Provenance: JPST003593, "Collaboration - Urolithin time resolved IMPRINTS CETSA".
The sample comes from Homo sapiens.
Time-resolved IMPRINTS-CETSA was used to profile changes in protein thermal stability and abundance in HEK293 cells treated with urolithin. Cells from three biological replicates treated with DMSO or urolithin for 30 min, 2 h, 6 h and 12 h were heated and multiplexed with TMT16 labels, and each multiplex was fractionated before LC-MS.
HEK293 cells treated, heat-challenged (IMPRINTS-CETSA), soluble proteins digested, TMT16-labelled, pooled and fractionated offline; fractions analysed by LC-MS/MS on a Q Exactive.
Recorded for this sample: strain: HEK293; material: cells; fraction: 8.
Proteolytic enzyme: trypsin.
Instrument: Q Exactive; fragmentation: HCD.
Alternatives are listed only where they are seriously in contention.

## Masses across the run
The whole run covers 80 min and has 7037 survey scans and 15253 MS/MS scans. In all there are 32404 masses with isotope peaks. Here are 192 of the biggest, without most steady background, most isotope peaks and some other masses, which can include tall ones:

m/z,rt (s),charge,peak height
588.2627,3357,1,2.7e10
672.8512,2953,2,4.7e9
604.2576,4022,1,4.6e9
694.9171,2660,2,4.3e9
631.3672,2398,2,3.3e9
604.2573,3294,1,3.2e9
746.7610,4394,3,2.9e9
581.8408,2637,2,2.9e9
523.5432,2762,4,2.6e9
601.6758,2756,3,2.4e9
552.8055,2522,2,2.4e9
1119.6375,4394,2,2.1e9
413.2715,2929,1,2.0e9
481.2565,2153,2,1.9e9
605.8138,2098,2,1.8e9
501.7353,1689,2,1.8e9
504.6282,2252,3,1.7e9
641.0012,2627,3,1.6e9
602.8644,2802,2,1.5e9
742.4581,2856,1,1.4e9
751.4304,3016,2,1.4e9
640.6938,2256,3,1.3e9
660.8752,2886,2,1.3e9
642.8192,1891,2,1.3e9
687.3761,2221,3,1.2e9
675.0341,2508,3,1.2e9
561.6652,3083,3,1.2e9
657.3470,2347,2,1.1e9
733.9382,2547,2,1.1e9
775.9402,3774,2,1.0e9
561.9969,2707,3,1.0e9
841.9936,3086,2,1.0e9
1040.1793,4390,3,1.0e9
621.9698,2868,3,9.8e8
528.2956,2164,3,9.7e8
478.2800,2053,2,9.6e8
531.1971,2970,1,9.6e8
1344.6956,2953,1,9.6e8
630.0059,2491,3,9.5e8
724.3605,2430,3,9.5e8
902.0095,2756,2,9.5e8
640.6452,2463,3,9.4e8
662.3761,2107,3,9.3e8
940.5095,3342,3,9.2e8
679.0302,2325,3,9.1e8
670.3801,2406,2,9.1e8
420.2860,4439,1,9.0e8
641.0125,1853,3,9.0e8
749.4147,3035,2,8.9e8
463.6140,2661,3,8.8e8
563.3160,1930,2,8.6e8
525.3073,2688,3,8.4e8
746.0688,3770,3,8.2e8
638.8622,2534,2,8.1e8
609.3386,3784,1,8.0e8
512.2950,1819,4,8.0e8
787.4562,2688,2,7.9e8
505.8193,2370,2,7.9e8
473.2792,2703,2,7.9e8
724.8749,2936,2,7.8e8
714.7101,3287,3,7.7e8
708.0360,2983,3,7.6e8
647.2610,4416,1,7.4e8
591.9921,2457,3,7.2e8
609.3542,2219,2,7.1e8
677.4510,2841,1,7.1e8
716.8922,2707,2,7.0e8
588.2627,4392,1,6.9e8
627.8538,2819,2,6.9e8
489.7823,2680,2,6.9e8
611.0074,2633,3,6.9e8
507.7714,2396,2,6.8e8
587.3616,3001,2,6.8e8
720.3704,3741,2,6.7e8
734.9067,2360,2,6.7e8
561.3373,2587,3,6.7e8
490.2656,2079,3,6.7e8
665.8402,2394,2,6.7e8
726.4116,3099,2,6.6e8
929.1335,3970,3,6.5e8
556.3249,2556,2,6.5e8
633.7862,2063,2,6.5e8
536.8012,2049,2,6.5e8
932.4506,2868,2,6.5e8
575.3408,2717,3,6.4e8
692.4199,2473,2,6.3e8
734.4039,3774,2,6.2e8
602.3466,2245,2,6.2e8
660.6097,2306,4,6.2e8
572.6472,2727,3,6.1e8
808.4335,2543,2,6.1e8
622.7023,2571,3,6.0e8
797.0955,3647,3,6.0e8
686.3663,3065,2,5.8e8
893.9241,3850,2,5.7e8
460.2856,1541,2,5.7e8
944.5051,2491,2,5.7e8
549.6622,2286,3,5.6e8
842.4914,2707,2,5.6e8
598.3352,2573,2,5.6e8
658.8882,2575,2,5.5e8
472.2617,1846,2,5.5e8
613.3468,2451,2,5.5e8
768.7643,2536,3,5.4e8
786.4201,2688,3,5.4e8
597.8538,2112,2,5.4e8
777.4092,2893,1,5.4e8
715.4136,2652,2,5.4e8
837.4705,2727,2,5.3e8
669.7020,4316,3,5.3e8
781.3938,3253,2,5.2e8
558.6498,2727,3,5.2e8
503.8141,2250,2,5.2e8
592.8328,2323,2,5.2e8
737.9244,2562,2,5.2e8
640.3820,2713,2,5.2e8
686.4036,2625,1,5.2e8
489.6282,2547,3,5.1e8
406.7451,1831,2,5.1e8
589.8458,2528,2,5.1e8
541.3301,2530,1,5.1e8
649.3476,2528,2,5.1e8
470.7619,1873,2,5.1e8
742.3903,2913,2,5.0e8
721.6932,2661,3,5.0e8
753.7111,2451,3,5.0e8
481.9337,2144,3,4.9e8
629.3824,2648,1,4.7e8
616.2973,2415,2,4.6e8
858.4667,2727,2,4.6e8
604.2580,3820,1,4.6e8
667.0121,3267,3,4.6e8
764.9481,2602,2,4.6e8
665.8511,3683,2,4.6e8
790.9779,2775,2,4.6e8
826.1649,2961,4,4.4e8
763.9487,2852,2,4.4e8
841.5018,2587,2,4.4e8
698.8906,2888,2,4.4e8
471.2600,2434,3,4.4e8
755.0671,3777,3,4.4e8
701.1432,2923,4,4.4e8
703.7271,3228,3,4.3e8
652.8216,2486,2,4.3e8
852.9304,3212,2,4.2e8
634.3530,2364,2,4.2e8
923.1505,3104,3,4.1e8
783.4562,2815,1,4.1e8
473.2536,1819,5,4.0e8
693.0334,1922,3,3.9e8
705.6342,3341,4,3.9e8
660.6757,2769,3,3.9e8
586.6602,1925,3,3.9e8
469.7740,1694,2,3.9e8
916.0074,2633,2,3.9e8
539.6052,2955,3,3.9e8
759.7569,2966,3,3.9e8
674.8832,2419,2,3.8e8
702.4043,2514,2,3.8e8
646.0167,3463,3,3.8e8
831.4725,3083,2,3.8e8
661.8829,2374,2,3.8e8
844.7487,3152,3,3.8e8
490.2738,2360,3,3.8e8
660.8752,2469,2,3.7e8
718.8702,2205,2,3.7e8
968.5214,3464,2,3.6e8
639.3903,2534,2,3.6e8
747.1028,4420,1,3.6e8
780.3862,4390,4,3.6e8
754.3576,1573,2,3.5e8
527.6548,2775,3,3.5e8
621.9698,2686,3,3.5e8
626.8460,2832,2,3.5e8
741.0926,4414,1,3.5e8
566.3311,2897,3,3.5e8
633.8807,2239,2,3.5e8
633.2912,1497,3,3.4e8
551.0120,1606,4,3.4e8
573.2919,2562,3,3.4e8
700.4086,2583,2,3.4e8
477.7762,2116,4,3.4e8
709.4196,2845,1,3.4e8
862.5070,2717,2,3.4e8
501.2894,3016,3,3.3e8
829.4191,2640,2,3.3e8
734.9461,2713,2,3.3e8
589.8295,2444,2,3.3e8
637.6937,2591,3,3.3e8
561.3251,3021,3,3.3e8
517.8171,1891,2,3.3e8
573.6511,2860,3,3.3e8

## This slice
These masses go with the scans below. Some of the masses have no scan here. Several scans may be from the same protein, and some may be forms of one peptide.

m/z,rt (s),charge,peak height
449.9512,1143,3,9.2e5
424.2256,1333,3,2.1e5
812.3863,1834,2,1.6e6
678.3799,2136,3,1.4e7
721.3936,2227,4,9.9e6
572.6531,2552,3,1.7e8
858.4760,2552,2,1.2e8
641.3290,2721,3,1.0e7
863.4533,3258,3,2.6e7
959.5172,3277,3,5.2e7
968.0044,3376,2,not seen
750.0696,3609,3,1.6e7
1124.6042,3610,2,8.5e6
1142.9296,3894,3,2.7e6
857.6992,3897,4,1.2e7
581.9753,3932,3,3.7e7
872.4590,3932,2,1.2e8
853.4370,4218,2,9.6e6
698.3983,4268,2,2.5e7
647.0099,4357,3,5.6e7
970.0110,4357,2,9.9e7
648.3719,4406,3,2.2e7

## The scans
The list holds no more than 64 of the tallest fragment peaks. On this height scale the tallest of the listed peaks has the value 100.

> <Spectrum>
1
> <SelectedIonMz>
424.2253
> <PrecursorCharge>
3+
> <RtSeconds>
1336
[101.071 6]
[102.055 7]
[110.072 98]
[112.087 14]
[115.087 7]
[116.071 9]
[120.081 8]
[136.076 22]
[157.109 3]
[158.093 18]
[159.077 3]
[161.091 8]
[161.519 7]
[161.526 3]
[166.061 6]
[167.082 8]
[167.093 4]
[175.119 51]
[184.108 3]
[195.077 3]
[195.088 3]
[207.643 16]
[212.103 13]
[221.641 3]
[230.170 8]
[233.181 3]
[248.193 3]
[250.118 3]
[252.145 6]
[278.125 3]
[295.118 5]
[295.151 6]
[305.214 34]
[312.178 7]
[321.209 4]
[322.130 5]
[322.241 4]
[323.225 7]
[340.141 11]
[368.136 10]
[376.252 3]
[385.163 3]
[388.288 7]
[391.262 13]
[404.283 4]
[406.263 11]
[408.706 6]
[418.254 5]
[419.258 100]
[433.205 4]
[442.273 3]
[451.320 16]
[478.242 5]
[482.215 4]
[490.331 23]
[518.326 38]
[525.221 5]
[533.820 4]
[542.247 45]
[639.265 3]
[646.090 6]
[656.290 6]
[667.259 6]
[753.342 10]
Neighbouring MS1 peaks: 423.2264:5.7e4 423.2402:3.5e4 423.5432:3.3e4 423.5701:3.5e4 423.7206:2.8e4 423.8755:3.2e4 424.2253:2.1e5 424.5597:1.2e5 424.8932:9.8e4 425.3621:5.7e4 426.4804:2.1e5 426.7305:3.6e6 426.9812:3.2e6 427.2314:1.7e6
Peak assignments: none made
Best match: not identified

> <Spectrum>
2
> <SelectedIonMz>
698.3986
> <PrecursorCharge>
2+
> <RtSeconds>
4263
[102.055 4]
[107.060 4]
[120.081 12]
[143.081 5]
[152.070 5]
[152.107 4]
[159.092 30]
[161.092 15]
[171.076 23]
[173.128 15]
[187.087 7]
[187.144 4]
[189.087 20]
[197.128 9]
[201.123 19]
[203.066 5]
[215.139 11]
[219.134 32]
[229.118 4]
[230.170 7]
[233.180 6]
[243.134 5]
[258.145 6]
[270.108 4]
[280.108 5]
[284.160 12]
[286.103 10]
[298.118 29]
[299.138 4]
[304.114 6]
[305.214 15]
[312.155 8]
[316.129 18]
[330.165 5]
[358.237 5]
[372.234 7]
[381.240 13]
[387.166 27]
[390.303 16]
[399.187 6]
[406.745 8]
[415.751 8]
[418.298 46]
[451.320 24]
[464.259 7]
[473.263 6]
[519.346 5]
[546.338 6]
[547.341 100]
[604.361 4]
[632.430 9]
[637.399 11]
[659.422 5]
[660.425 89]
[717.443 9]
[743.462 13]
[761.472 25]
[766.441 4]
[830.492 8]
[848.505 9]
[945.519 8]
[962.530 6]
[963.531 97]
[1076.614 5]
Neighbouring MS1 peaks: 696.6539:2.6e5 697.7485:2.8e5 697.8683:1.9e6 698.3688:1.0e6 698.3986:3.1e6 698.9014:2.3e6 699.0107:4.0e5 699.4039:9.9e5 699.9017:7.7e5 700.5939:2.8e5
Peak assignments: 219.134 -> y2, 418.298 -> b1, 547.341 -> b2, 660.425 -> b3, 761.472 -> b4, 848.505 -> b5, 963.531 -> b6, 1076.614 -> b7, 201.123 -> y2-H2O, 743.462 -> b4-H2O, 830.492 -> b5-H2O, 945.519 -> b6-H2O, 390.303 -> a1, 519.346 -> a2, 632.430 -> a3, 161.092 -> internal TS-CO, 171.076 -> internal TS-H2O, 187.144 -> internal LT-CO, 189.087 -> internal TS, 197.128 -> internal LT-H2O, 203.066 -> internal SD, 215.139 -> internal LT, 229.118 -> internal DL, 243.134 -> internal EL, 286.103 -> internal TSD-H2O, 304.114 -> internal TSD, 312.155 -> internal DLT-H2O, 330.165 -> internal DLT, 102.055 -> E immonium, 305.214 -> cleaved tag
Best match: (+304.21)-IELTSDLTSL
Conf.: high, 99%
From: Isoform 3 of Matrix-remodeling-associated protein 7 (MXRA7, P84157-3)

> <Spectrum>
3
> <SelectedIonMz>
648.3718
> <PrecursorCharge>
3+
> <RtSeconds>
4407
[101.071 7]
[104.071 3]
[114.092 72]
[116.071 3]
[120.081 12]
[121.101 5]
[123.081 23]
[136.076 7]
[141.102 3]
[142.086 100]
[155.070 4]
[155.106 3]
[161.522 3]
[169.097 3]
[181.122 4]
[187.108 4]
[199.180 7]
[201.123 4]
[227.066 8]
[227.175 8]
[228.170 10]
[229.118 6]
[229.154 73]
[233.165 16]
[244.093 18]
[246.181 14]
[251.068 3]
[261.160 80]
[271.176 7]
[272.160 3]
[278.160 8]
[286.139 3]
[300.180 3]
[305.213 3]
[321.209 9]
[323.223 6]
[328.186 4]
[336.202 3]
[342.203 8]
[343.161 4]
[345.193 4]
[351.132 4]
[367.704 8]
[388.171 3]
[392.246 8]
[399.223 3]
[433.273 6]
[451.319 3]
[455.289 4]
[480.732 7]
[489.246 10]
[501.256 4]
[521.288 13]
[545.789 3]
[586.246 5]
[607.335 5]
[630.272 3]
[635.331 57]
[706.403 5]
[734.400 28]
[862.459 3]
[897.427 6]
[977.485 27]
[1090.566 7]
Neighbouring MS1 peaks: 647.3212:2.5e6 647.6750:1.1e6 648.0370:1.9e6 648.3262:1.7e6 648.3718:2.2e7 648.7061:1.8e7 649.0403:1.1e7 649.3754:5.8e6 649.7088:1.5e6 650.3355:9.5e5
Peak assignments: 229.154 -> y2, 392.246 -> b1, 521.288 -> b2, 635.331 -> b3, 734.400 -> b4, 862.459 -> b5, 977.485 -> b6, 1090.566 -> b7, 114.092 -> y1-H2O, 607.335 -> a3, 706.403 -> a4, 286.139 -> internal DVA, 328.186 -> internal LDV, 342.203 -> internal DLL, 343.161 -> internal ENV, 399.223 -> internal LDVA, 455.289 -> internal DLLL, 101.071 -> Q immonium, 305.213 -> cleaved tag
Best match: (+304.21)-SENVQDLLLLDVAPL
Conf.: high, 99%
From: Heat shock 70 kDa protein 1A (HSPA1A, P0DMV8)

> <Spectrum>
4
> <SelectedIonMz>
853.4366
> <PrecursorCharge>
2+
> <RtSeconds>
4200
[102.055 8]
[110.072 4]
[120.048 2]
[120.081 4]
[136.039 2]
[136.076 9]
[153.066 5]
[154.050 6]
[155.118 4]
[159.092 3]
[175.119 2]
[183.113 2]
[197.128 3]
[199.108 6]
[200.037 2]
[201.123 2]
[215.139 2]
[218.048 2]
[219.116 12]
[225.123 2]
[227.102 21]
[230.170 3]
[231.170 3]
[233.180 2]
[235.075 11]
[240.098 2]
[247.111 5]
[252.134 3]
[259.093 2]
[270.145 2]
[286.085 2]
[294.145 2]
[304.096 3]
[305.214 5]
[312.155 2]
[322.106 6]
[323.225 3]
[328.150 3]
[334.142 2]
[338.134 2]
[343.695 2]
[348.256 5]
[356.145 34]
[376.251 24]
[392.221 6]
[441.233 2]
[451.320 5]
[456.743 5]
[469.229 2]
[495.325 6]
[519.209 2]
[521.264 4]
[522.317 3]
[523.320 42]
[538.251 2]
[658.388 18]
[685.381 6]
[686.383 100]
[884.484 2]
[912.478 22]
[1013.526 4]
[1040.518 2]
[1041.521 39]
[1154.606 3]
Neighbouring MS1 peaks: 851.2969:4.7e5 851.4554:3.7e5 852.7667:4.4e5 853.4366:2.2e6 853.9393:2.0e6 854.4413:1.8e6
Peak assignments: 231.170 -> y2, 376.251 -> b1, 523.320 -> b2, 686.383 -> b3, 912.478 -> b5, 1041.521 -> b6, 1154.606 -> b7, 348.256 -> a1, 495.325 -> a2, 658.388 -> a3, 884.484 -> a5, 1013.526 -> a6, 183.113 -> internal IS-H2O, 199.108 -> internal PE-CO, 201.123 -> internal IS, 219.116 -> internal M(+15.99)V-CO, 227.102 -> internal PE, 235.075 -> internal SM(+15.99), 247.111 -> internal M(+15.99)V, 259.093 -> internal EE, 304.096 -> internal SSM(+15.99)-H2O, 322.106 -> internal SSM(+15.99), 334.142 -> internal SM(+15.99)V, 338.134 -> internal PEE-H2O, 356.145 -> internal PEE, 469.229 -> internal PEEI, 519.209 -> internal YPEE, 102.055 -> E immonium, 120.081 -> F immonium, 136.076 -> Y immonium, 305.214 -> cleaved tag
Best match: (+304.21)-AFYPEEISSM(+15.99)VL
Conf.: high, 99%
From: Heat shock 70 kDa protein 1A (HSPA1A, P0DMV8) (or a close relative)

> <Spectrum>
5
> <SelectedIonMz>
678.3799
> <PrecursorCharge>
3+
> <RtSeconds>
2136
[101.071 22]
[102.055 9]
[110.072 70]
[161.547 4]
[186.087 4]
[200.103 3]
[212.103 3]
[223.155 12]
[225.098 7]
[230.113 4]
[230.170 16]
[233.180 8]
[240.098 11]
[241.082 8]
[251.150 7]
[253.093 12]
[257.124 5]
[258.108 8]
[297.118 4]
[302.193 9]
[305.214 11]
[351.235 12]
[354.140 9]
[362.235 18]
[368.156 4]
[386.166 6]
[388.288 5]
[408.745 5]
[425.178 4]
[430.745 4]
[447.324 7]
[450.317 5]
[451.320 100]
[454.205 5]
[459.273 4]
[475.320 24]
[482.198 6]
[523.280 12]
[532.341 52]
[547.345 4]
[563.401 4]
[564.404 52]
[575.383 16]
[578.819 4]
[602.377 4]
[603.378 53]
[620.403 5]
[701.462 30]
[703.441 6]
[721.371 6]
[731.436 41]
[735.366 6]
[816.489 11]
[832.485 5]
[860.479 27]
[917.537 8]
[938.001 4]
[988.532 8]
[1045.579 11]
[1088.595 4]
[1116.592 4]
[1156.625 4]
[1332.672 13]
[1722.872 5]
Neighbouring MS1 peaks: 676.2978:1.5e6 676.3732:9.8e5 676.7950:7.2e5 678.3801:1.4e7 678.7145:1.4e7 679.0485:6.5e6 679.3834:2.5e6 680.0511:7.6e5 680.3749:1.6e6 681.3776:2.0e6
Peak assignments: 451.320 -> y1, 564.404 -> y2, 701.462 -> y3, 351.235 -> y3^2, 816.489 -> y4, 408.745 -> y4^2, 917.537 -> y5, 459.273 -> y5^2, 362.235 -> b1, 475.320 -> b2, 532.341 -> b3, 603.378 -> b4, 731.436 -> b5, 860.479 -> b6, 988.532 -> b7, 1116.592 -> b9, 1332.672 -> b11, 735.366 -> b12^2, 1156.625 -> y8-NH3, 578.819 -> y8-NH3^2, 447.324 -> a2, 575.383 -> a4, 703.441 -> a5, 832.485 -> a6, 1088.595 -> a9, 186.087 -> internal QG, 200.103 -> internal AQ, 212.103 -> internal GAT-H2O, 223.155 -> internal HI-CO, 225.098 -> internal DH-CO, 230.113 -> internal GAT, 240.098 -> internal QE-H2O, 251.150 -> internal HI, 253.093 -> internal DH, 257.124 -> internal GAQ, 258.108 -> internal QE, 354.140 -> internal TDH, 368.156 -> internal QEQ-H2O, 386.166 -> internal QEQ, 425.178 -> internal ATDH, 101.071 -> Q immonium, 102.055 -> E immonium, 110.072 -> H immonium, 305.214 -> cleaved tag
Best match: (+304.21)-GLGAQEQGATDHIK(+304.21)
Conf.: high, 99%
From: PIN2/TERF1-interacting telomerase inhibitor 1 (PINX1, Q96BK5)

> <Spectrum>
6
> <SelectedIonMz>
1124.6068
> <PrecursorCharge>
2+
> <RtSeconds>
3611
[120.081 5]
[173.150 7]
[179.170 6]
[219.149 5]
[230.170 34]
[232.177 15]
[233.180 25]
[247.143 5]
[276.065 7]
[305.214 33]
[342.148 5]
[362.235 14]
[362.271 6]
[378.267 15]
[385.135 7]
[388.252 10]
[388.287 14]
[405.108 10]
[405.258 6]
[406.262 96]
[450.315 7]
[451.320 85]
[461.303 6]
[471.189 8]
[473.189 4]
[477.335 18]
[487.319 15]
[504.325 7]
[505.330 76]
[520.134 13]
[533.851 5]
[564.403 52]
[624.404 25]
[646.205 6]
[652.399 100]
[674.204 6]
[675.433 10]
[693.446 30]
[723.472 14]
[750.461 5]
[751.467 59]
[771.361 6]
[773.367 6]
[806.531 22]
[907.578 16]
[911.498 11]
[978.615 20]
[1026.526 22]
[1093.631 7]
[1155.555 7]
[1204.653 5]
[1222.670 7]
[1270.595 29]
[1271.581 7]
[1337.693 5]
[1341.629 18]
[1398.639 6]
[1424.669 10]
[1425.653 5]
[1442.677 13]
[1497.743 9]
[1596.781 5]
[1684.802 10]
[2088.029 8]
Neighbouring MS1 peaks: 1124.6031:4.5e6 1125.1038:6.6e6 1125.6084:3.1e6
Peak assignments: 451.320 -> y1, 564.403 -> y2, 693.446 -> y3, 806.531 -> y4, 907.578 -> y5, 978.615 -> y6, 1497.743 -> y10, 406.262 -> b1, 505.330 -> b2, 652.399 -> b3, 751.467 -> b4, 911.498 -> b5, 1026.526 -> b6, 1270.595 -> b8, 1341.629 -> b9, 1442.677 -> b10, 1684.802 -> b12, 675.433 -> y3-H2O, 487.319 -> b2-H2O, 1424.669 -> b10-H2O, 378.267 -> a1, 477.335 -> a2, 624.404 -> a3, 723.472 -> a4, 219.149 -> internal VF-CO, 247.143 -> internal VF, 276.065 -> internal C(+57.02)D, 405.108 -> internal C(+57.02)DE, 520.134 -> internal C(+57.02)DED, 120.081 -> F immonium, 305.214 -> cleaved tag
Best match: (+304.21)-TVFVC(+57.02)DEDATLELK(+304.21)
Conf.: high, 99%
From: Glucosamine-6-phosphate deaminase 1 (GNPDA1, P46926)

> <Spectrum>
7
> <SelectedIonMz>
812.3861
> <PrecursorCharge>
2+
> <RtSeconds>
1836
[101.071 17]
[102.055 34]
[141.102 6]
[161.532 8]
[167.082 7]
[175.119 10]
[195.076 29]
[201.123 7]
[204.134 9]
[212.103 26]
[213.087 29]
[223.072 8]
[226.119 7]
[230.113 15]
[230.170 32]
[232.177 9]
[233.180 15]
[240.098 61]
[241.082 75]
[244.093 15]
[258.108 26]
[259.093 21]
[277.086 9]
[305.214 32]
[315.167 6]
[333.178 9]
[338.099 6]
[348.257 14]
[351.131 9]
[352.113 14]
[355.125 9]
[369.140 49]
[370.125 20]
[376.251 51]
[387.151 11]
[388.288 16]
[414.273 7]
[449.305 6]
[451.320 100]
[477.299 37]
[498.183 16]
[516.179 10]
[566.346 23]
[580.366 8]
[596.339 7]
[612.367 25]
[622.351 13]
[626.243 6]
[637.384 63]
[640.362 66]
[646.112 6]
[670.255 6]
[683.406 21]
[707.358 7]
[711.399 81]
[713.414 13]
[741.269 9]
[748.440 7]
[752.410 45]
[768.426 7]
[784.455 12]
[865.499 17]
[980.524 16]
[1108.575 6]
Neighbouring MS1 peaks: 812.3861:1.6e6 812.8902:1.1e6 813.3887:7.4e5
Peak assignments: 451.320 -> y1, 580.366 -> y2, 637.384 -> y3, 752.410 -> y4, 865.499 -> y5, 980.524 -> y6, 1108.575 -> y7, 258.108 -> b2, 387.151 -> b3, 240.098 -> b2-H2O, 241.082 -> b2-NH3, 369.140 -> b3-H2O, 370.125 -> b3-NH3, 498.183 -> b4-H2O, 626.243 -> b5-H2O, 741.269 -> b6-H2O, 101.071 -> a1, 230.113 -> a2, 244.093 -> internal QD, 259.093 -> internal EE, 102.055 -> E immonium, 305.214 -> cleaved tag
Best match: QEEEQDLDGEK(+304.21)
Conf.: high, 99%
From: Isoform 3 of Matrix-remodeling-associated protein 7 (MXRA7, P84157-3) (or a close relative)

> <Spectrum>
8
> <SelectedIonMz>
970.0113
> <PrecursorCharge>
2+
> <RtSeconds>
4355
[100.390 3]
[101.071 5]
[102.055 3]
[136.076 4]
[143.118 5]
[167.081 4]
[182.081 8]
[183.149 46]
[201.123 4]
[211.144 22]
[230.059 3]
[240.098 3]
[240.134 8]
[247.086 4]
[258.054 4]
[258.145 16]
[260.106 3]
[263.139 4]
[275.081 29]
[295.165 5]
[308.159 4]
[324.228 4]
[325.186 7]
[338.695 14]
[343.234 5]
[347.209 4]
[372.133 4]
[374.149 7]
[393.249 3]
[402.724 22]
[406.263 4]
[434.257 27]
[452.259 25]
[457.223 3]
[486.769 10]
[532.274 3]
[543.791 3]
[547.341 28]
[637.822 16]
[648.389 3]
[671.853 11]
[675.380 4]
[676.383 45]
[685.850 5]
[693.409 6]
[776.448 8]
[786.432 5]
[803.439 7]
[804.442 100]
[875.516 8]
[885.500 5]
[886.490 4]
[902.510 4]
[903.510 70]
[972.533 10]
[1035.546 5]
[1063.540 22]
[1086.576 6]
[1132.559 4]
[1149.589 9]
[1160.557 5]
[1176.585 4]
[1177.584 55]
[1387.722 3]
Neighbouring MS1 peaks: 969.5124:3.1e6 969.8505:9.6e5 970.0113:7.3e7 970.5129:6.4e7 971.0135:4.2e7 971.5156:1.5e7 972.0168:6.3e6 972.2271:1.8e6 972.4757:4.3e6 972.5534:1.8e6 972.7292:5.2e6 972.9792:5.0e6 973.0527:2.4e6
Peak assignments: 182.081 -> y1, 295.165 -> y2, 434.257 -> b1, 547.341 -> b2, 676.383 -> b3, 804.442 -> b4, 903.510 -> b5, 1063.540 -> b6, 1177.584 -> b7, 1387.722 -> b9, 786.432 -> b4-H2O, 885.500 -> b5-H2O, 886.490 -> b5-NH3, 1160.557 -> b7-NH3, 406.263 -> a1, 648.389 -> a3, 776.448 -> a4, 875.516 -> a5, 1035.546 -> a6, 1149.589 -> a7, 183.149 -> internal PI-CO, 201.123 -> internal IS, 211.144 -> internal PI, 240.134 -> internal ISG-H2O, 247.086 -> internal C(+57.02)N-CO, 258.145 -> internal ISG, 260.106 -> internal VC(+57.02), 275.081 -> internal C(+57.02)N, 324.228 -> internal PII, 325.186 -> internal NPI, 372.133 -> internal C(+57.02)NP, 374.149 -> internal VC(+57.02)N, 101.071 -> Q immonium, 102.055 -> E immonium, 136.076 -> Y immonium
Best match: (+304.21)-ELEQVC(+57.02)NPIISGLY
Conf.: high, 99%
From: Heat shock 70 kDa protein 1A (HSPA1A, P0DMV8)

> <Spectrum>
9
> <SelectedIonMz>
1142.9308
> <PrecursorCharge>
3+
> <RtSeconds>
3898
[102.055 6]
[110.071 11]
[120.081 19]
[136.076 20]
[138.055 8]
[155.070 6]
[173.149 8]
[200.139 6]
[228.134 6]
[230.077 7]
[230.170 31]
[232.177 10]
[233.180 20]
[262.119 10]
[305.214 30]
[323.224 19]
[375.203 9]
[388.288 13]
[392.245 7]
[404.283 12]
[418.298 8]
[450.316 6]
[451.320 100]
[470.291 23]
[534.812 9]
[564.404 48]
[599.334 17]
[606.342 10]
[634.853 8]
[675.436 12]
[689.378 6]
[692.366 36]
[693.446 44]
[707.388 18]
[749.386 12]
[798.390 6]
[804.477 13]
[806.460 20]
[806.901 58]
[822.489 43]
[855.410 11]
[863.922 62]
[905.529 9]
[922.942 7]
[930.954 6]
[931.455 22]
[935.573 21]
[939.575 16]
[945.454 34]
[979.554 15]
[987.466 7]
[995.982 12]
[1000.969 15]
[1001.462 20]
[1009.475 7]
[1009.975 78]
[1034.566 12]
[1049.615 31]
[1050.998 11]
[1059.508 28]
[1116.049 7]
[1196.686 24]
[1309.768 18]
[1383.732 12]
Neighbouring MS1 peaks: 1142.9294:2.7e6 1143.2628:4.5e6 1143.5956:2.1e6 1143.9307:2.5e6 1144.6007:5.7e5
Peak assignments: 451.320 -> y1, 564.404 -> y2, 693.446 -> y3, 822.489 -> y4, 935.573 -> y5, 1049.615 -> y6, 1196.686 -> y7, 1309.768 -> y8, 392.245 -> b1, 939.575 -> b3, 470.291 -> b3^2, 534.812 -> b4^2, 599.334 -> b5^2, 634.853 -> b6^2, 1383.732 -> b7, 692.366 -> b7^2, 749.386 -> b8^2, 806.901 -> b9^2, 863.922 -> b10^2, 945.454 -> b11^2, 1009.975 -> b12^2, 1059.508 -> b13^2, 1116.049 -> b14^2, 675.436 -> y3-H2O, 804.477 -> y4-H2O, 798.390 -> b9-NH3^2, 855.410 -> b10-NH3^2, 1000.969 -> b12-H2O^2, 1001.462 -> b12-NH3^2, 1050.998 -> b13-NH3^2, 200.139 -> internal NL-CO, 228.134 -> internal NL, 230.077 -> internal DN, 262.119 -> internal FN, 375.203 -> internal LFN, 102.055 -> E immonium, 120.081 -> F immonium, 136.076 -> Y immonium, 305.214 -> cleaved tag
Best match: (+304.21)-SK(+304.21)DEEADNDNYEVLFNLEELK(+304.21)
Conf.: high, 99%
From: Prolyl endopeptidase-like (PREPL, Q4J6C6)

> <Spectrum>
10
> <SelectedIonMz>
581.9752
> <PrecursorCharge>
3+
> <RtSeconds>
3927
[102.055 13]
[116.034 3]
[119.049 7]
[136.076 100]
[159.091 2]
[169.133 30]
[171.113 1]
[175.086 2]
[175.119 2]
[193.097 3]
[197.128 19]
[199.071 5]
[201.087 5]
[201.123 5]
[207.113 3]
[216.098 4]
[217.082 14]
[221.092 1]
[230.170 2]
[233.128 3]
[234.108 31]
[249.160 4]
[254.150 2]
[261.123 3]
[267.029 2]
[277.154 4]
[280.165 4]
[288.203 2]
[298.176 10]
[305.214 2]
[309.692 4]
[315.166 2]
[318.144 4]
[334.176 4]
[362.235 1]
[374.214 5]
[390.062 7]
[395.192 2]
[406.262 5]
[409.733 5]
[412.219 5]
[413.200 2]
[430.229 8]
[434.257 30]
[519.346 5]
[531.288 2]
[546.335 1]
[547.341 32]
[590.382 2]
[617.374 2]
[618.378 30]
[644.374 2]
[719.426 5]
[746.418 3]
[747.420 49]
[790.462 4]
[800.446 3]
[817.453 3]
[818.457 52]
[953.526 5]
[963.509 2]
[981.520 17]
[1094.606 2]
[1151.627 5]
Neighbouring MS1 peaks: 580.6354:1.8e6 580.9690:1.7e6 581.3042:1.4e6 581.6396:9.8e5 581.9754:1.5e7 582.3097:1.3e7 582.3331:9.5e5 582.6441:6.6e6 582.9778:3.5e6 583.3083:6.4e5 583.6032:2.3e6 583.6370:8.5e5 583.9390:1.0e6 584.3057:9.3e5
Peak assignments: 234.108 -> y2, 430.229 -> y4, 434.257 -> b1, 547.341 -> b2, 618.378 -> b3, 747.420 -> b4, 818.457 -> b5, 981.520 -> b6, 1094.606 -> b7, 1151.627 -> b8, 116.034 -> y1-NH3, 216.098 -> y2-H2O, 217.082 -> y2-NH3, 315.166 -> y3-H2O, 412.219 -> y4-H2O, 413.200 -> y4-NH3, 800.446 -> b5-H2O, 963.509 -> b6-H2O, 406.262 -> a1, 519.346 -> a2, 590.382 -> a3, 719.426 -> a4, 790.462 -> a5, 953.526 -> a6, 169.133 -> internal PV-CO, 171.113 -> internal LG, 193.097 -> internal GY-CO, 197.128 -> internal PV, 201.087 -> internal AE, 201.123 -> internal VT, 221.092 -> internal GY, 233.128 -> internal YP-CO, 249.160 -> internal YL-CO, 261.123 -> internal YP, 277.154 -> internal YL, 280.165 -> internal PVT-H2O, 298.176 -> internal PVT, 318.144 -> internal GYP, 334.176 -> internal YLG, 102.055 -> E immonium, 136.076 -> Y immonium, 305.214 -> cleaved tag
Best match: (+304.21)-EIAEAYLGYPVTN
Conf.: high, 99%
From: Heat shock 70 kDa protein 1A (HSPA1A, P0DMV8)

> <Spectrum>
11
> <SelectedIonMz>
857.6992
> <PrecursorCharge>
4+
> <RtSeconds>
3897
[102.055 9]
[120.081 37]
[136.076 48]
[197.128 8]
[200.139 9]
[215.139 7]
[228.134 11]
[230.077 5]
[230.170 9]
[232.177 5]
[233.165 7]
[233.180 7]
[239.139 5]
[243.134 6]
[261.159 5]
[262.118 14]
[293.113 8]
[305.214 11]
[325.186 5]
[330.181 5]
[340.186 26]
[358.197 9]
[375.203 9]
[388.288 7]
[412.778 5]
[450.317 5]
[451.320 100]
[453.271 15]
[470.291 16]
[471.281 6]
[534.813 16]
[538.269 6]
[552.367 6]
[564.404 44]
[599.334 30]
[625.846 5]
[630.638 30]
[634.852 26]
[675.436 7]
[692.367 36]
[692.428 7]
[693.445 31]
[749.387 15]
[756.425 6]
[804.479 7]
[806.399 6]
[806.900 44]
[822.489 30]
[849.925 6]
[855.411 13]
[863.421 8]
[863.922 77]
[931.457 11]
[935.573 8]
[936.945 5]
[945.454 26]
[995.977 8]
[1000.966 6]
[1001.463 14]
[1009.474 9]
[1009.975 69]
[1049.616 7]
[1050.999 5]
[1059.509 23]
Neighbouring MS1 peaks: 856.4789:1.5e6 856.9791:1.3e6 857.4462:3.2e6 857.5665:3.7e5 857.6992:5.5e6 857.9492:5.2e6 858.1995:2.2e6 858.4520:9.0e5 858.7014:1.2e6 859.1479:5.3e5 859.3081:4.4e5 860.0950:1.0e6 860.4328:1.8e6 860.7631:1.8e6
Peak assignments: 451.320 -> y1, 564.404 -> y2, 693.445 -> y3, 822.489 -> y4, 935.573 -> y5, 1049.616 -> y6, 412.778 -> b2^2, 470.291 -> b3^2, 534.813 -> b4^2, 599.334 -> b5^2, 634.852 -> b6^2, 692.367 -> b7^2, 749.387 -> b8^2, 806.900 -> b9^2, 863.922 -> b10^2, 945.454 -> b11^2, 1009.975 -> b12^2, 1059.509 -> b13^2, 675.436 -> y3-H2O, 804.479 -> y4-H2O, 625.846 -> b6-H2O^2, 855.411 -> b10-NH3^2, 936.945 -> b11-NH3^2, 1000.966 -> b12-H2O^2, 1001.463 -> b12-NH3^2, 1050.999 -> b13-NH3^2, 200.139 -> internal NL-CO, 215.139 -> internal LE-CO, 228.134 -> internal NL, 230.077 -> internal DN, 233.165 -> internal LF-CO, 243.134 -> internal LE, 261.159 -> internal LF, 262.118 -> internal FN, 293.113 -> internal YE, 375.203 -> internal LFN, 102.055 -> E immonium, 120.081 -> F immonium, 136.076 -> Y immonium, 305.214 -> cleaved tag
Best match: (+304.21)-SK(+304.21)DEEADNDNYEVLFNLEELK(+304.21) as its M+1 isotope
Conf.: high, 99%
From: Prolyl endopeptidase-like (PREPL, Q4J6C6)

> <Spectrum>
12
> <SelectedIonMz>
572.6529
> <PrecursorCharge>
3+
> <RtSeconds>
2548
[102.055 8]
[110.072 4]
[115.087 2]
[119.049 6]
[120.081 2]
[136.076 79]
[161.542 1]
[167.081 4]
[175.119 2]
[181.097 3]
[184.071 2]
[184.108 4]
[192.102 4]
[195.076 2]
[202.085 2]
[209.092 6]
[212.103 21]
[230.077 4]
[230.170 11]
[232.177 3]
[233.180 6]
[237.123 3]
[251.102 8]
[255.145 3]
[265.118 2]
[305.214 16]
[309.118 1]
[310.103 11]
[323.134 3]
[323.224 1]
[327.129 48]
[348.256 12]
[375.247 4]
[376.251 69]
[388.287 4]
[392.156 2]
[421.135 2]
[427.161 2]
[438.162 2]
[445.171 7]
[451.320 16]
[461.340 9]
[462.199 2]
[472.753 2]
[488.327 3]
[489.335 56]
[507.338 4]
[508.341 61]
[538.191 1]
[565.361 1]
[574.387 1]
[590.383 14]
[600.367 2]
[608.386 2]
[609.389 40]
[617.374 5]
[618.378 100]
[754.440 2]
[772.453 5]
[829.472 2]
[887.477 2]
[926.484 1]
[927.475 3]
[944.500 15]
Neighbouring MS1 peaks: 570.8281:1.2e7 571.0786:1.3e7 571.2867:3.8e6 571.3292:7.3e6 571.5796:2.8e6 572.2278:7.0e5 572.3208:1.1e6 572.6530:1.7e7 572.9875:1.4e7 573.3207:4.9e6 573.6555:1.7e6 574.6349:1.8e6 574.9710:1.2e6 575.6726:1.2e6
Peak assignments: 451.320 -> y1, 508.341 -> y2, 609.389 -> y3, 772.453 -> y4, 887.477 -> y5, 376.251 -> b1, 489.335 -> b2, 618.378 -> b3, 829.472 -> b5, 944.500 -> b6, 754.440 -> y4-H2O, 600.367 -> b3-H2O, 926.484 -> b6-H2O, 927.475 -> b6-NH3, 348.256 -> a1, 461.340 -> a2, 590.383 -> a3, 184.108 -> internal PN-CO, 212.103 -> internal PN, 230.077 -> internal ND, 237.123 -> internal YT-CO, 265.118 -> internal YT, 327.129 -> internal PND, 102.055 -> E immonium, 136.076 -> Y immonium, 305.214 -> cleaved tag
Best match: (+304.21)-AIEPNDYTGK(+304.21)
Conf.: high, 99%
From: Gamma-glutamylcyclotransferase (GGCT, O75223)

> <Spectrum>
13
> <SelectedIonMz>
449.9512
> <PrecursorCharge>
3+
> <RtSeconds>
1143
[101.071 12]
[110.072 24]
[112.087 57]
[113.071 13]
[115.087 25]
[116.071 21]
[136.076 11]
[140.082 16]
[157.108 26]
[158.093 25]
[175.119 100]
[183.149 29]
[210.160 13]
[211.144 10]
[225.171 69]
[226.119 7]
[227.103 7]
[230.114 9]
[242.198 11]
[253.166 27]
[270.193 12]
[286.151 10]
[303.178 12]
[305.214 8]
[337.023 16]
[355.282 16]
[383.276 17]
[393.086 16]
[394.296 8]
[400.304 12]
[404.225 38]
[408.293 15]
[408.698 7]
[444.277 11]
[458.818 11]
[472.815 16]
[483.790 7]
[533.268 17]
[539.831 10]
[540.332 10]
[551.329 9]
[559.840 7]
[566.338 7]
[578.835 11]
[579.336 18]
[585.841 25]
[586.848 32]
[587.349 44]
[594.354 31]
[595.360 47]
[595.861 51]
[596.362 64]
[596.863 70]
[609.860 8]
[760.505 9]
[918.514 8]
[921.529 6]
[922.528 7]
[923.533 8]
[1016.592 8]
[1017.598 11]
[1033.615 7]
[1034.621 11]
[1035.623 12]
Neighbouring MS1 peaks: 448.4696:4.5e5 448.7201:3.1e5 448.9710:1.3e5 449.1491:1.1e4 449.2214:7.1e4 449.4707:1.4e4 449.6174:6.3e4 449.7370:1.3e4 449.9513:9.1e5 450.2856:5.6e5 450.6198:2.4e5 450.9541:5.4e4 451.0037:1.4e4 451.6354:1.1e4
Peak assignments: 175.119 -> y1, 303.178 -> y2, 404.225 -> y3, 533.268 -> y4, 539.831 -> y6^2, 270.193 -> b2, 383.276 -> b3, 408.293 -> b4^2, 472.815 -> b5^2, 157.108 -> y1-H2O, 158.093 -> y1-NH3, 286.151 -> y2-NH3, 253.166 -> b2-NH3, 242.198 -> a2, 355.282 -> a3, 444.277 -> precursor-NH3^3, 101.071 -> Q immonium, 112.087 -> R-NH3 immonium, 305.214 -> cleaved tag, 540.332 -> y6^2 iso1
Best match: RIIK(+304.21)ETQR
Conf.: high, 99%
From: Ubiquitin-conjugating enzyme E2 N (UBE2N, P61088) (or a close relative)

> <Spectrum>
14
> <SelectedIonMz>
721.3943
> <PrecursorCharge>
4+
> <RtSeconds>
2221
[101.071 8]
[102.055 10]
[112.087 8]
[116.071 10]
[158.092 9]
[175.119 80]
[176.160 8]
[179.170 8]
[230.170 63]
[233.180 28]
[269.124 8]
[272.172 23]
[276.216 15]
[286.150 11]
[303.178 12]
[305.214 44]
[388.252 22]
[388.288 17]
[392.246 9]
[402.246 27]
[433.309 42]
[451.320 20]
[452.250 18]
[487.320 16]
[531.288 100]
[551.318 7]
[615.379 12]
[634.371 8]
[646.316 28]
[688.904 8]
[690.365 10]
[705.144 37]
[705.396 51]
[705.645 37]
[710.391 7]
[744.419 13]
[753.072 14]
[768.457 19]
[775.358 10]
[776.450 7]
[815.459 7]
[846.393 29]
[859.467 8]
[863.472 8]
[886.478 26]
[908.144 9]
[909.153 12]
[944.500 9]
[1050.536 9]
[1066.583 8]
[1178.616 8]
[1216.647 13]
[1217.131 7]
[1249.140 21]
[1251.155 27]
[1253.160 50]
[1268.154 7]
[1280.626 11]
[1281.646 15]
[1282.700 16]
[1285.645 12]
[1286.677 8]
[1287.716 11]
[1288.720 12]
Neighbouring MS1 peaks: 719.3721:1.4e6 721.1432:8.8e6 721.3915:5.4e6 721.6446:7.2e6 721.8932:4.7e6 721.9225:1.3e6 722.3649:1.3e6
Peak assignments: 175.119 -> y1, 303.178 -> y2, 402.246 -> y3, 531.288 -> y4, 646.316 -> y5, 775.358 -> y6, 846.393 -> y7, 452.250 -> b1, 551.318 -> b2, 158.092 -> y1-NH3, 286.150 -> y2-NH3, 487.320 -> b2-CH4SO, 615.379 -> b3-CH4SO, 744.419 -> b4-CH4SO, 815.459 -> b5-CH4SO, 944.500 -> b6-CH4SO, 705.144 -> precursor-CH4SO^4, 101.071 -> Q immonium, 102.055 -> E immonium, 112.087 -> R-NH3 immonium, 305.214 -> cleaved tag, 705.396 -> precursor-CH4SO^4 iso1, 705.645 -> precursor-CH4SO^4 iso2
Best match: (+304.21)-M(+15.99)VQEAEK(+304.21)YK(+304.21)AEDEVQR as its M+1 isotope
Conf.: high, 99%
From: Heat shock 70 kDa protein 1A (HSPA1A, P0DMV8)

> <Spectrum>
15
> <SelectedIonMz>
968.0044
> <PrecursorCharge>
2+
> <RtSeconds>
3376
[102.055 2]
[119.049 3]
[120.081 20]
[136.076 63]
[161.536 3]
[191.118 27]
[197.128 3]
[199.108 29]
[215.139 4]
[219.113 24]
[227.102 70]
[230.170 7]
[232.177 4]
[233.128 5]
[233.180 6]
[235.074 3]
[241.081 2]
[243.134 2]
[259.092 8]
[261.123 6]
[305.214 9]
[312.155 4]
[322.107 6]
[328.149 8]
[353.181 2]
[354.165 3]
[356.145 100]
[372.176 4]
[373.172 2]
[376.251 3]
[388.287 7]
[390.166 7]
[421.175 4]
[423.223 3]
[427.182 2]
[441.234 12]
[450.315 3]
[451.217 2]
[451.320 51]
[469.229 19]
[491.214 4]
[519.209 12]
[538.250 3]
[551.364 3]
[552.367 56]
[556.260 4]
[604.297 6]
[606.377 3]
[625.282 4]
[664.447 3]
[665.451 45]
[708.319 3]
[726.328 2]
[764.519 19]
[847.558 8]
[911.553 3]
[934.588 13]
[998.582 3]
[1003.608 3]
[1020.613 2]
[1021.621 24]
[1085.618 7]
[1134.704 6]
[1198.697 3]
Peak assignments: 451.320 -> y1, 552.367 -> y2, 665.451 -> y3, 764.519 -> y4, 911.553 -> y5, 998.582 -> y6, 1085.618 -> y7, 1198.697 -> y8, 219.113 -> b2, 847.558 -> y5-CH4SO, 934.588 -> y6-CH4SO, 1021.621 -> y7-CH4SO, 1134.704 -> y8-CH4SO, 191.118 -> a2, 197.128 -> internal LT-H2O, 199.108 -> internal PE-CO, 215.139 -> internal LT, 227.102 -> internal PE, 233.128 -> internal YP-CO, 235.074 -> internal SM(+15.99), 241.081 -> internal EE-H2O, 243.134 -> internal EI, 259.092 -> internal EE, 261.123 -> internal YP, 322.107 -> internal SSM(+15.99), 354.165 -> internal EEI-H2O, 356.145 -> internal PEE, 372.176 -> internal EEI, 390.166 -> internal YPE, 421.175 -> internal SSM(+15.99)V, 469.229 -> internal PEEI, 519.209 -> internal YPEE, 556.260 -> internal PEEIS, 102.055 -> E immonium, 120.081 -> F immonium, 136.076 -> Y immonium, 305.214 -> cleaved tag
Best match: AFYPEEISSM(+15.99)VLTK(+304.21)
Conf.: high, 99%
From: Heat shock 70 kDa protein 1A (HSPA1A, P0DMV8) (or a close relative)

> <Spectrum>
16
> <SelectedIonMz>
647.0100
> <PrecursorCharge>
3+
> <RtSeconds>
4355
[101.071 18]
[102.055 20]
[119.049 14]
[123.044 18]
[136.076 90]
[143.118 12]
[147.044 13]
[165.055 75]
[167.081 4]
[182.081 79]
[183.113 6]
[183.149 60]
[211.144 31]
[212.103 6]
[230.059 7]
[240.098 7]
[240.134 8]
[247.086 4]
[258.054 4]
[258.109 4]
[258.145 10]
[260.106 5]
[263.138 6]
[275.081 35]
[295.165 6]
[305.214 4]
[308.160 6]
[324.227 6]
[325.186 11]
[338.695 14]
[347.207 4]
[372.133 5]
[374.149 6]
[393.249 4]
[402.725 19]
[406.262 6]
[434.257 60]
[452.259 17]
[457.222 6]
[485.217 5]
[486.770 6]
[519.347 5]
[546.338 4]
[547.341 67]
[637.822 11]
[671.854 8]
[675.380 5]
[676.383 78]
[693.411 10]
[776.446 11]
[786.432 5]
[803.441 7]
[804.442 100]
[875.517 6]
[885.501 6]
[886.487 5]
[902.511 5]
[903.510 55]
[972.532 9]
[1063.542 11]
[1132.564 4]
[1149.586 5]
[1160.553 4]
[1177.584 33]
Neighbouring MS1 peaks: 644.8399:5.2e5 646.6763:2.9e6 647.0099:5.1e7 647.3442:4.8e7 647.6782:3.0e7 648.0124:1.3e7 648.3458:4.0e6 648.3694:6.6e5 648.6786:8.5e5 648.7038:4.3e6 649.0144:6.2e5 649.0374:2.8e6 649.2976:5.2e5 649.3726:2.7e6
The same neutral mass as scan 8, at another charge and at about the same time. Recurring here: scan 8's b2, b3, b4, b5, b6, b7, y1 and y2.
Peak assignments: 182.081 -> y1, 295.165 -> y2, 434.257 -> b1, 547.341 -> b2, 676.383 -> b3, 804.442 -> b4, 903.510 -> b5, 1063.542 -> b6, 1177.584 -> b7, 786.432 -> b4-H2O, 885.501 -> b5-H2O, 886.487 -> b5-NH3, 1160.553 -> b7-NH3, 406.262 -> a1, 519.347 -> a2, 776.446 -> a4, 875.517 -> a5, 1149.586 -> a7, 183.149 -> internal PI-CO, 211.144 -> internal PI, 212.103 -> internal NP, 240.098 -> internal EQ-H2O, 240.134 -> internal ISG-H2O, 247.086 -> internal C(+57.02)N-CO, 258.109 -> internal EQ, 258.145 -> internal ISG, 260.106 -> internal VC(+57.02), 275.081 -> internal C(+57.02)N, 324.227 -> internal PII, 325.186 -> internal NPI, 372.133 -> internal C(+57.02)NP, 374.149 -> internal VC(+57.02)N, 485.217 -> internal C(+57.02)NPI, 101.071 -> Q immonium, 102.055 -> E immonium, 136.076 -> Y immonium, 305.214 -> cleaved tag
Best match: (+304.21)-ELEQVC(+57.02)NPIISGLY
Conf.: high, 99%
From: Heat shock 70 kDa protein 1A (HSPA1A, P0DMV8)

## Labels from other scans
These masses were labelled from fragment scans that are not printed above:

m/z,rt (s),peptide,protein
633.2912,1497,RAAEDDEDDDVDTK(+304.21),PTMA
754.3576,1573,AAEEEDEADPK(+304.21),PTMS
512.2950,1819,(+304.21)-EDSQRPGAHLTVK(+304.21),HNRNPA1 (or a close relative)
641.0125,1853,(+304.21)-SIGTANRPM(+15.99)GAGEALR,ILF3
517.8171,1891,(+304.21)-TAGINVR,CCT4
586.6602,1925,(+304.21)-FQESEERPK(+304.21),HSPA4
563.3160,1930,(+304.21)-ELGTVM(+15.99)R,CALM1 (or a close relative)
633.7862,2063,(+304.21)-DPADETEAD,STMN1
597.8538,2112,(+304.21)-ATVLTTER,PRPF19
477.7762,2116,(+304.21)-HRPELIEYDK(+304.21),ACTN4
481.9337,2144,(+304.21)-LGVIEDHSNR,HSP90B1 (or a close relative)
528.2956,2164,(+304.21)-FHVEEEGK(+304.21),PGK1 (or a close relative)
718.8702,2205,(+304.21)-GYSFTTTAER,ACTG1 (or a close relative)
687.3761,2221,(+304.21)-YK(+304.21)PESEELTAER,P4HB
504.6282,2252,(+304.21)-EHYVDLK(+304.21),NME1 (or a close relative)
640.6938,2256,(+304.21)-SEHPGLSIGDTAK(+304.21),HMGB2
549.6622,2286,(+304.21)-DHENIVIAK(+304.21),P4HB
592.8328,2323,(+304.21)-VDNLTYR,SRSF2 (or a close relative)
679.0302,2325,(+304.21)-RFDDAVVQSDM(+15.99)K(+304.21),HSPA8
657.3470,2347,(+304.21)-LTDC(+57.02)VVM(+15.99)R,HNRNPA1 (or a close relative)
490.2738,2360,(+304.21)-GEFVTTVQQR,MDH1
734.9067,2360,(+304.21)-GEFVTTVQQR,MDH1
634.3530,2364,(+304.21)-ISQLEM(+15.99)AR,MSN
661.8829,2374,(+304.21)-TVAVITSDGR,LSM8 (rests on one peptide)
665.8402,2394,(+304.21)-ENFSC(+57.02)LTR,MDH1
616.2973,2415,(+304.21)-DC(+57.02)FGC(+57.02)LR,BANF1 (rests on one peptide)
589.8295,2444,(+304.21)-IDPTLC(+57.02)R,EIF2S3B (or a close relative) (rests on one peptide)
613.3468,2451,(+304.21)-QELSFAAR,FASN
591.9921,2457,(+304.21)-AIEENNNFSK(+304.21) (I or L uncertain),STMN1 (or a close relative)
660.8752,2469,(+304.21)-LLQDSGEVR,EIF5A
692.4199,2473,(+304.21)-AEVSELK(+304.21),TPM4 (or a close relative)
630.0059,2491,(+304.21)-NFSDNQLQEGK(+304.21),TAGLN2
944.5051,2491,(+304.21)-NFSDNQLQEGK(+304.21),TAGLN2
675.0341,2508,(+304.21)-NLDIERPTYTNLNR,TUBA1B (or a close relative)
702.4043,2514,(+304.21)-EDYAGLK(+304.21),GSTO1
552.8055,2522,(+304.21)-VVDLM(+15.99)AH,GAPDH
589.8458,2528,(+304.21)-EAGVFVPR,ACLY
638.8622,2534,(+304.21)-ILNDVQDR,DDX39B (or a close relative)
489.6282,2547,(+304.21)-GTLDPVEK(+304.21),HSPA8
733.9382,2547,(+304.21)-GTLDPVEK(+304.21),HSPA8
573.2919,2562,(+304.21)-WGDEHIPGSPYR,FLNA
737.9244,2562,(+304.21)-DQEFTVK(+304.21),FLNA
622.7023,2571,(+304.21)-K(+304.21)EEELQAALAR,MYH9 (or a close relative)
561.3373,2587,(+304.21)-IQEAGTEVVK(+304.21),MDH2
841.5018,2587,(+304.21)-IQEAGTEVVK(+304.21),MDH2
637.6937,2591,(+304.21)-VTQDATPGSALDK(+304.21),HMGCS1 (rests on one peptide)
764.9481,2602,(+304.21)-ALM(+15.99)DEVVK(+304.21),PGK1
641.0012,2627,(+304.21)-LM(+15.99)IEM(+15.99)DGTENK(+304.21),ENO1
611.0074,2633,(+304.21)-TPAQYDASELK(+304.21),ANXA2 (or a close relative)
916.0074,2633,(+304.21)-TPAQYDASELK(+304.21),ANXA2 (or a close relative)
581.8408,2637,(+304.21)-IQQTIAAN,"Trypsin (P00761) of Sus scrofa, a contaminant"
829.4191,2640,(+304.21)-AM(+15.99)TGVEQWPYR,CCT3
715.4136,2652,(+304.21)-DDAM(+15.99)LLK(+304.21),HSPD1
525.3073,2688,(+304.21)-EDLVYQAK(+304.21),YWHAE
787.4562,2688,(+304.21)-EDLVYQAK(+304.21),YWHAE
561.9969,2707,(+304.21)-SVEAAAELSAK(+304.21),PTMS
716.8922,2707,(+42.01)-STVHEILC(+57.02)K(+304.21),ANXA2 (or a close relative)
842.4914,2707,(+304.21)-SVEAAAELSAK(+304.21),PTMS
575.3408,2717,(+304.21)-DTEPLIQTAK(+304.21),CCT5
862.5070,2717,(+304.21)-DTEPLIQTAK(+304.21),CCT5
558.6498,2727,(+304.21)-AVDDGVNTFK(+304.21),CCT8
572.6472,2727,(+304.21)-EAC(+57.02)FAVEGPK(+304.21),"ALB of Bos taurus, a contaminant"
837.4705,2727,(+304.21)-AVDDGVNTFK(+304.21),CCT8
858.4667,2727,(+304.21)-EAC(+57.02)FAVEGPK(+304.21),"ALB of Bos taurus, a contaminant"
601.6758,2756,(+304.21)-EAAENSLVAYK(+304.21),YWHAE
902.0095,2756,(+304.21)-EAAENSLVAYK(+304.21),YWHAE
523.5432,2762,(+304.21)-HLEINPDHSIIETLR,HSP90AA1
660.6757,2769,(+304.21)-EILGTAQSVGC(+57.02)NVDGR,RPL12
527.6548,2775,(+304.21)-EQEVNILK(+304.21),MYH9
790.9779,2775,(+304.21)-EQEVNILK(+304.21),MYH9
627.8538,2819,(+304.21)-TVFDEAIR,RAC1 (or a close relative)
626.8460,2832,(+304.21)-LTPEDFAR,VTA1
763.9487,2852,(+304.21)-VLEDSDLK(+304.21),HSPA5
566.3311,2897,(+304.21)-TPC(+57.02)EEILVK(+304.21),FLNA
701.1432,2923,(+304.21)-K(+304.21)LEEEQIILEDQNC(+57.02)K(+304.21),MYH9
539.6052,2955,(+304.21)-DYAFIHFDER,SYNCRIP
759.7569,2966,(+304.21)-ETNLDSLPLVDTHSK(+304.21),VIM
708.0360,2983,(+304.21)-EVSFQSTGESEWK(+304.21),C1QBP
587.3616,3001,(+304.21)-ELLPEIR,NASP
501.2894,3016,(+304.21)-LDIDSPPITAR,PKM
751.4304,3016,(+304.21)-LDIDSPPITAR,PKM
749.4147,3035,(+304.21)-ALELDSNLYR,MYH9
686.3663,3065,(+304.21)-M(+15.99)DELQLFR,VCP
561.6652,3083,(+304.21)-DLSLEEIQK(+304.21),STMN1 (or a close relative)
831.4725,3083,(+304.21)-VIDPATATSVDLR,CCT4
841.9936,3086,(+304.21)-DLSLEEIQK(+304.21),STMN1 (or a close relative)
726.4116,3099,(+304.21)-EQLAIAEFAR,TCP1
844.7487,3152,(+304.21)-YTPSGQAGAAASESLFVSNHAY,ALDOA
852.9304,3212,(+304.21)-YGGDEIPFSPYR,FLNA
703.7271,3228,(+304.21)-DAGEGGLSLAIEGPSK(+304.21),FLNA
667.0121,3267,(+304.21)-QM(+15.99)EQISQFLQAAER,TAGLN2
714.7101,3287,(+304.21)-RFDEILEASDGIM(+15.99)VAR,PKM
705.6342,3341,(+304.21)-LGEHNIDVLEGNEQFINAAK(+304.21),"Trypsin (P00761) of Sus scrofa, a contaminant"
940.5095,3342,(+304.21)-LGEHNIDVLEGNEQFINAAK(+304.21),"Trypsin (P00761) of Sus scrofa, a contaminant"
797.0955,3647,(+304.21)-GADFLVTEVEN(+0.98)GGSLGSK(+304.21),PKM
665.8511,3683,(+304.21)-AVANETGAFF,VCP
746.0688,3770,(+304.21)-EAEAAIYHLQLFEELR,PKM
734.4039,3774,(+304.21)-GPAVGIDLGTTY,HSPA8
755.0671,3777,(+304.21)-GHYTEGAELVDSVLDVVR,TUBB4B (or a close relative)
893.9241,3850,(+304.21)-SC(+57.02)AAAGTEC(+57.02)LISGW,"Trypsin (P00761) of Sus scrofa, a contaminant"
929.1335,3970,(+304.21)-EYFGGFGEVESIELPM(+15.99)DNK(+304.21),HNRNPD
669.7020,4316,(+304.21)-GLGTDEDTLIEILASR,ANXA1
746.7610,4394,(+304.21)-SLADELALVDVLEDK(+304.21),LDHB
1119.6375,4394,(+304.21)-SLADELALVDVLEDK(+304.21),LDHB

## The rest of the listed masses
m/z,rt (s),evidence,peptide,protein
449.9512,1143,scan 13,RIIK(+304.21)ETQR,UBE2N (or a close relative)
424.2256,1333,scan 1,unlabelled,-
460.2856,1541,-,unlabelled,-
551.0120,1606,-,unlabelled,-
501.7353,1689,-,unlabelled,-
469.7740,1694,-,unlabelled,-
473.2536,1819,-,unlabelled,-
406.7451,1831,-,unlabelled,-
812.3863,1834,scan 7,QEEEQDLDGEK(+304.21),MXRA7 (or a close relative)
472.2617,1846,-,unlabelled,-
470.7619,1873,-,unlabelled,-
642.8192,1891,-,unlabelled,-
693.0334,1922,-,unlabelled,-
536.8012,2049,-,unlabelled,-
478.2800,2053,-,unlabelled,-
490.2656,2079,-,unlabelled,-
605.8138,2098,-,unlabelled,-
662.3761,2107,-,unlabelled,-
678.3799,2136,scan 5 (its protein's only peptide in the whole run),(+304.21)-GLGAQEQGATDHIK(+304.21),PINX1 (rests on one peptide)
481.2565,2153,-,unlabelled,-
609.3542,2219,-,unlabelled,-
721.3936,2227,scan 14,(+304.21)-M(+15.99)VQEAEK(+304.21)YK(+304.21)AEDEVQR as its M+1 isotope,HSPA1A
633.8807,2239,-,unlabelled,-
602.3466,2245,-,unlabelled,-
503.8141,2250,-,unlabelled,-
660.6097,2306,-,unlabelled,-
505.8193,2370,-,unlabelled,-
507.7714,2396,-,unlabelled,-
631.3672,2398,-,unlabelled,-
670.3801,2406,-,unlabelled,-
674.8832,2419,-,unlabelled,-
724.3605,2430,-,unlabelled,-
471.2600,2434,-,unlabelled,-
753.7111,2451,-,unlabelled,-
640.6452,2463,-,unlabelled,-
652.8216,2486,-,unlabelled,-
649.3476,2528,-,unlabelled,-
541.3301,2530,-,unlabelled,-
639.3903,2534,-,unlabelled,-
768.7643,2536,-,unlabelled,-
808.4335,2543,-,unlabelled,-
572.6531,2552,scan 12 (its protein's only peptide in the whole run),(+304.21)-AIEPNDYTGK(+304.21),GGCT (rests on one peptide)
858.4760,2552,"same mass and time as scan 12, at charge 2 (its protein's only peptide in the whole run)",(+304.21)-AIEPNDYTGK(+304.21),GGCT (rests on one peptide)
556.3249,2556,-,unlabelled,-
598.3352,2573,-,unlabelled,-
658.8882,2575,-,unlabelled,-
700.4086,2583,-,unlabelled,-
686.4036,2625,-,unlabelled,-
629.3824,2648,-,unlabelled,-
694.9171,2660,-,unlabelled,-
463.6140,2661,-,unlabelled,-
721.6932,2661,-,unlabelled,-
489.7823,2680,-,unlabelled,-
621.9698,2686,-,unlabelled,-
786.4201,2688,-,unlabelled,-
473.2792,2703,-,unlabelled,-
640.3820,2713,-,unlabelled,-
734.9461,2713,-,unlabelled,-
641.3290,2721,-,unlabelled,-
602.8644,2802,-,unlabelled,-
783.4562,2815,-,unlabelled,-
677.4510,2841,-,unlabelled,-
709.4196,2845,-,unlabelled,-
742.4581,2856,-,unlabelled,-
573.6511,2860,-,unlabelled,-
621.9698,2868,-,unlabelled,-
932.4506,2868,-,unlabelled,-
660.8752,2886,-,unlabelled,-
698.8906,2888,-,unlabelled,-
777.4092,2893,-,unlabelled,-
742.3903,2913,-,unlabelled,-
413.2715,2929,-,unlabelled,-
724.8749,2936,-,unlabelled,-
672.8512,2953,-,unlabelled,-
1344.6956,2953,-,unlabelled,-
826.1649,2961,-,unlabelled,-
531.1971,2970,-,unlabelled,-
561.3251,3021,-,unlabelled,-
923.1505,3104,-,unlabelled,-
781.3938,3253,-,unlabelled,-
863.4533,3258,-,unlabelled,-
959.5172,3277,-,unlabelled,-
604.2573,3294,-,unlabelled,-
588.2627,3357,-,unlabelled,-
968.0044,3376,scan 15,AFYPEEISSM(+15.99)VLTK(+304.21),HSPA1A (or a close relative)
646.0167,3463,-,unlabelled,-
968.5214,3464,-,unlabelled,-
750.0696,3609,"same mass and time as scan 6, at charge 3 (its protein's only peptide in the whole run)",(+304.21)-TVFVC(+57.02)DEDATLELK(+304.21),GNPDA1 (rests on one peptide)
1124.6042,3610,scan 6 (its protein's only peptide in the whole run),(+304.21)-TVFVC(+57.02)DEDATLELK(+304.21),GNPDA1 (rests on one peptide)
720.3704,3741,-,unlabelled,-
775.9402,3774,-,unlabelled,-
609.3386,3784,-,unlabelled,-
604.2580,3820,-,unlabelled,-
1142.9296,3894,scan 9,(+304.21)-SK(+304.21)DEEADNDNYEVLFNLEELK(+304.21),PREPL
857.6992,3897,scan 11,(+304.21)-SK(+304.21)DEEADNDNYEVLFNLEELK(+304.21) as its M+1 isotope,PREPL
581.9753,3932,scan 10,(+304.21)-EIAEAYLGYPVTN,HSPA1A
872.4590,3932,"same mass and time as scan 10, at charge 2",(+304.21)-EIAEAYLGYPVTN,HSPA1A
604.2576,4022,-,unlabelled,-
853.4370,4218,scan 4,(+304.21)-AFYPEEISSM(+15.99)VL,HSPA1A (or a close relative)
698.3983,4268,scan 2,(+304.21)-IELTSDLTSL,MXRA7
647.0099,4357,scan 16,(+304.21)-ELEQVC(+57.02)NPIISGLY,HSPA1A
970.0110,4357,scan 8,(+304.21)-ELEQVC(+57.02)NPIISGLY,HSPA1A
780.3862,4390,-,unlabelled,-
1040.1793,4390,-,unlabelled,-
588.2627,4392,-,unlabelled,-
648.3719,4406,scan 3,(+304.21)-SENVQDLLLLDVAPL,HSPA1A
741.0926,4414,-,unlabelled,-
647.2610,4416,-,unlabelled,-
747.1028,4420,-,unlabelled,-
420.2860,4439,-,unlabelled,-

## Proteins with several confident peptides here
- Scans 2 and 7: 2 peptides of Isoform 3 of Matrix-remodeling-associated protein 7 (MXRA7, P84157-3). These scans cover residues 114-124 and 168-177 of its 177 residues. 1 of the peptides could also come from a close relative.
- Scans 3, 4, 8, 10, 14, 15 and 16: 6 peptides of Heat shock 70 kDa protein 1A (HSPA1A, P0DMV8). These scans cover residues 113-126, 129-141, 385-399, 518-533 and 598-611 of its 641 residues. 2 of the peptides could also come from a close relative.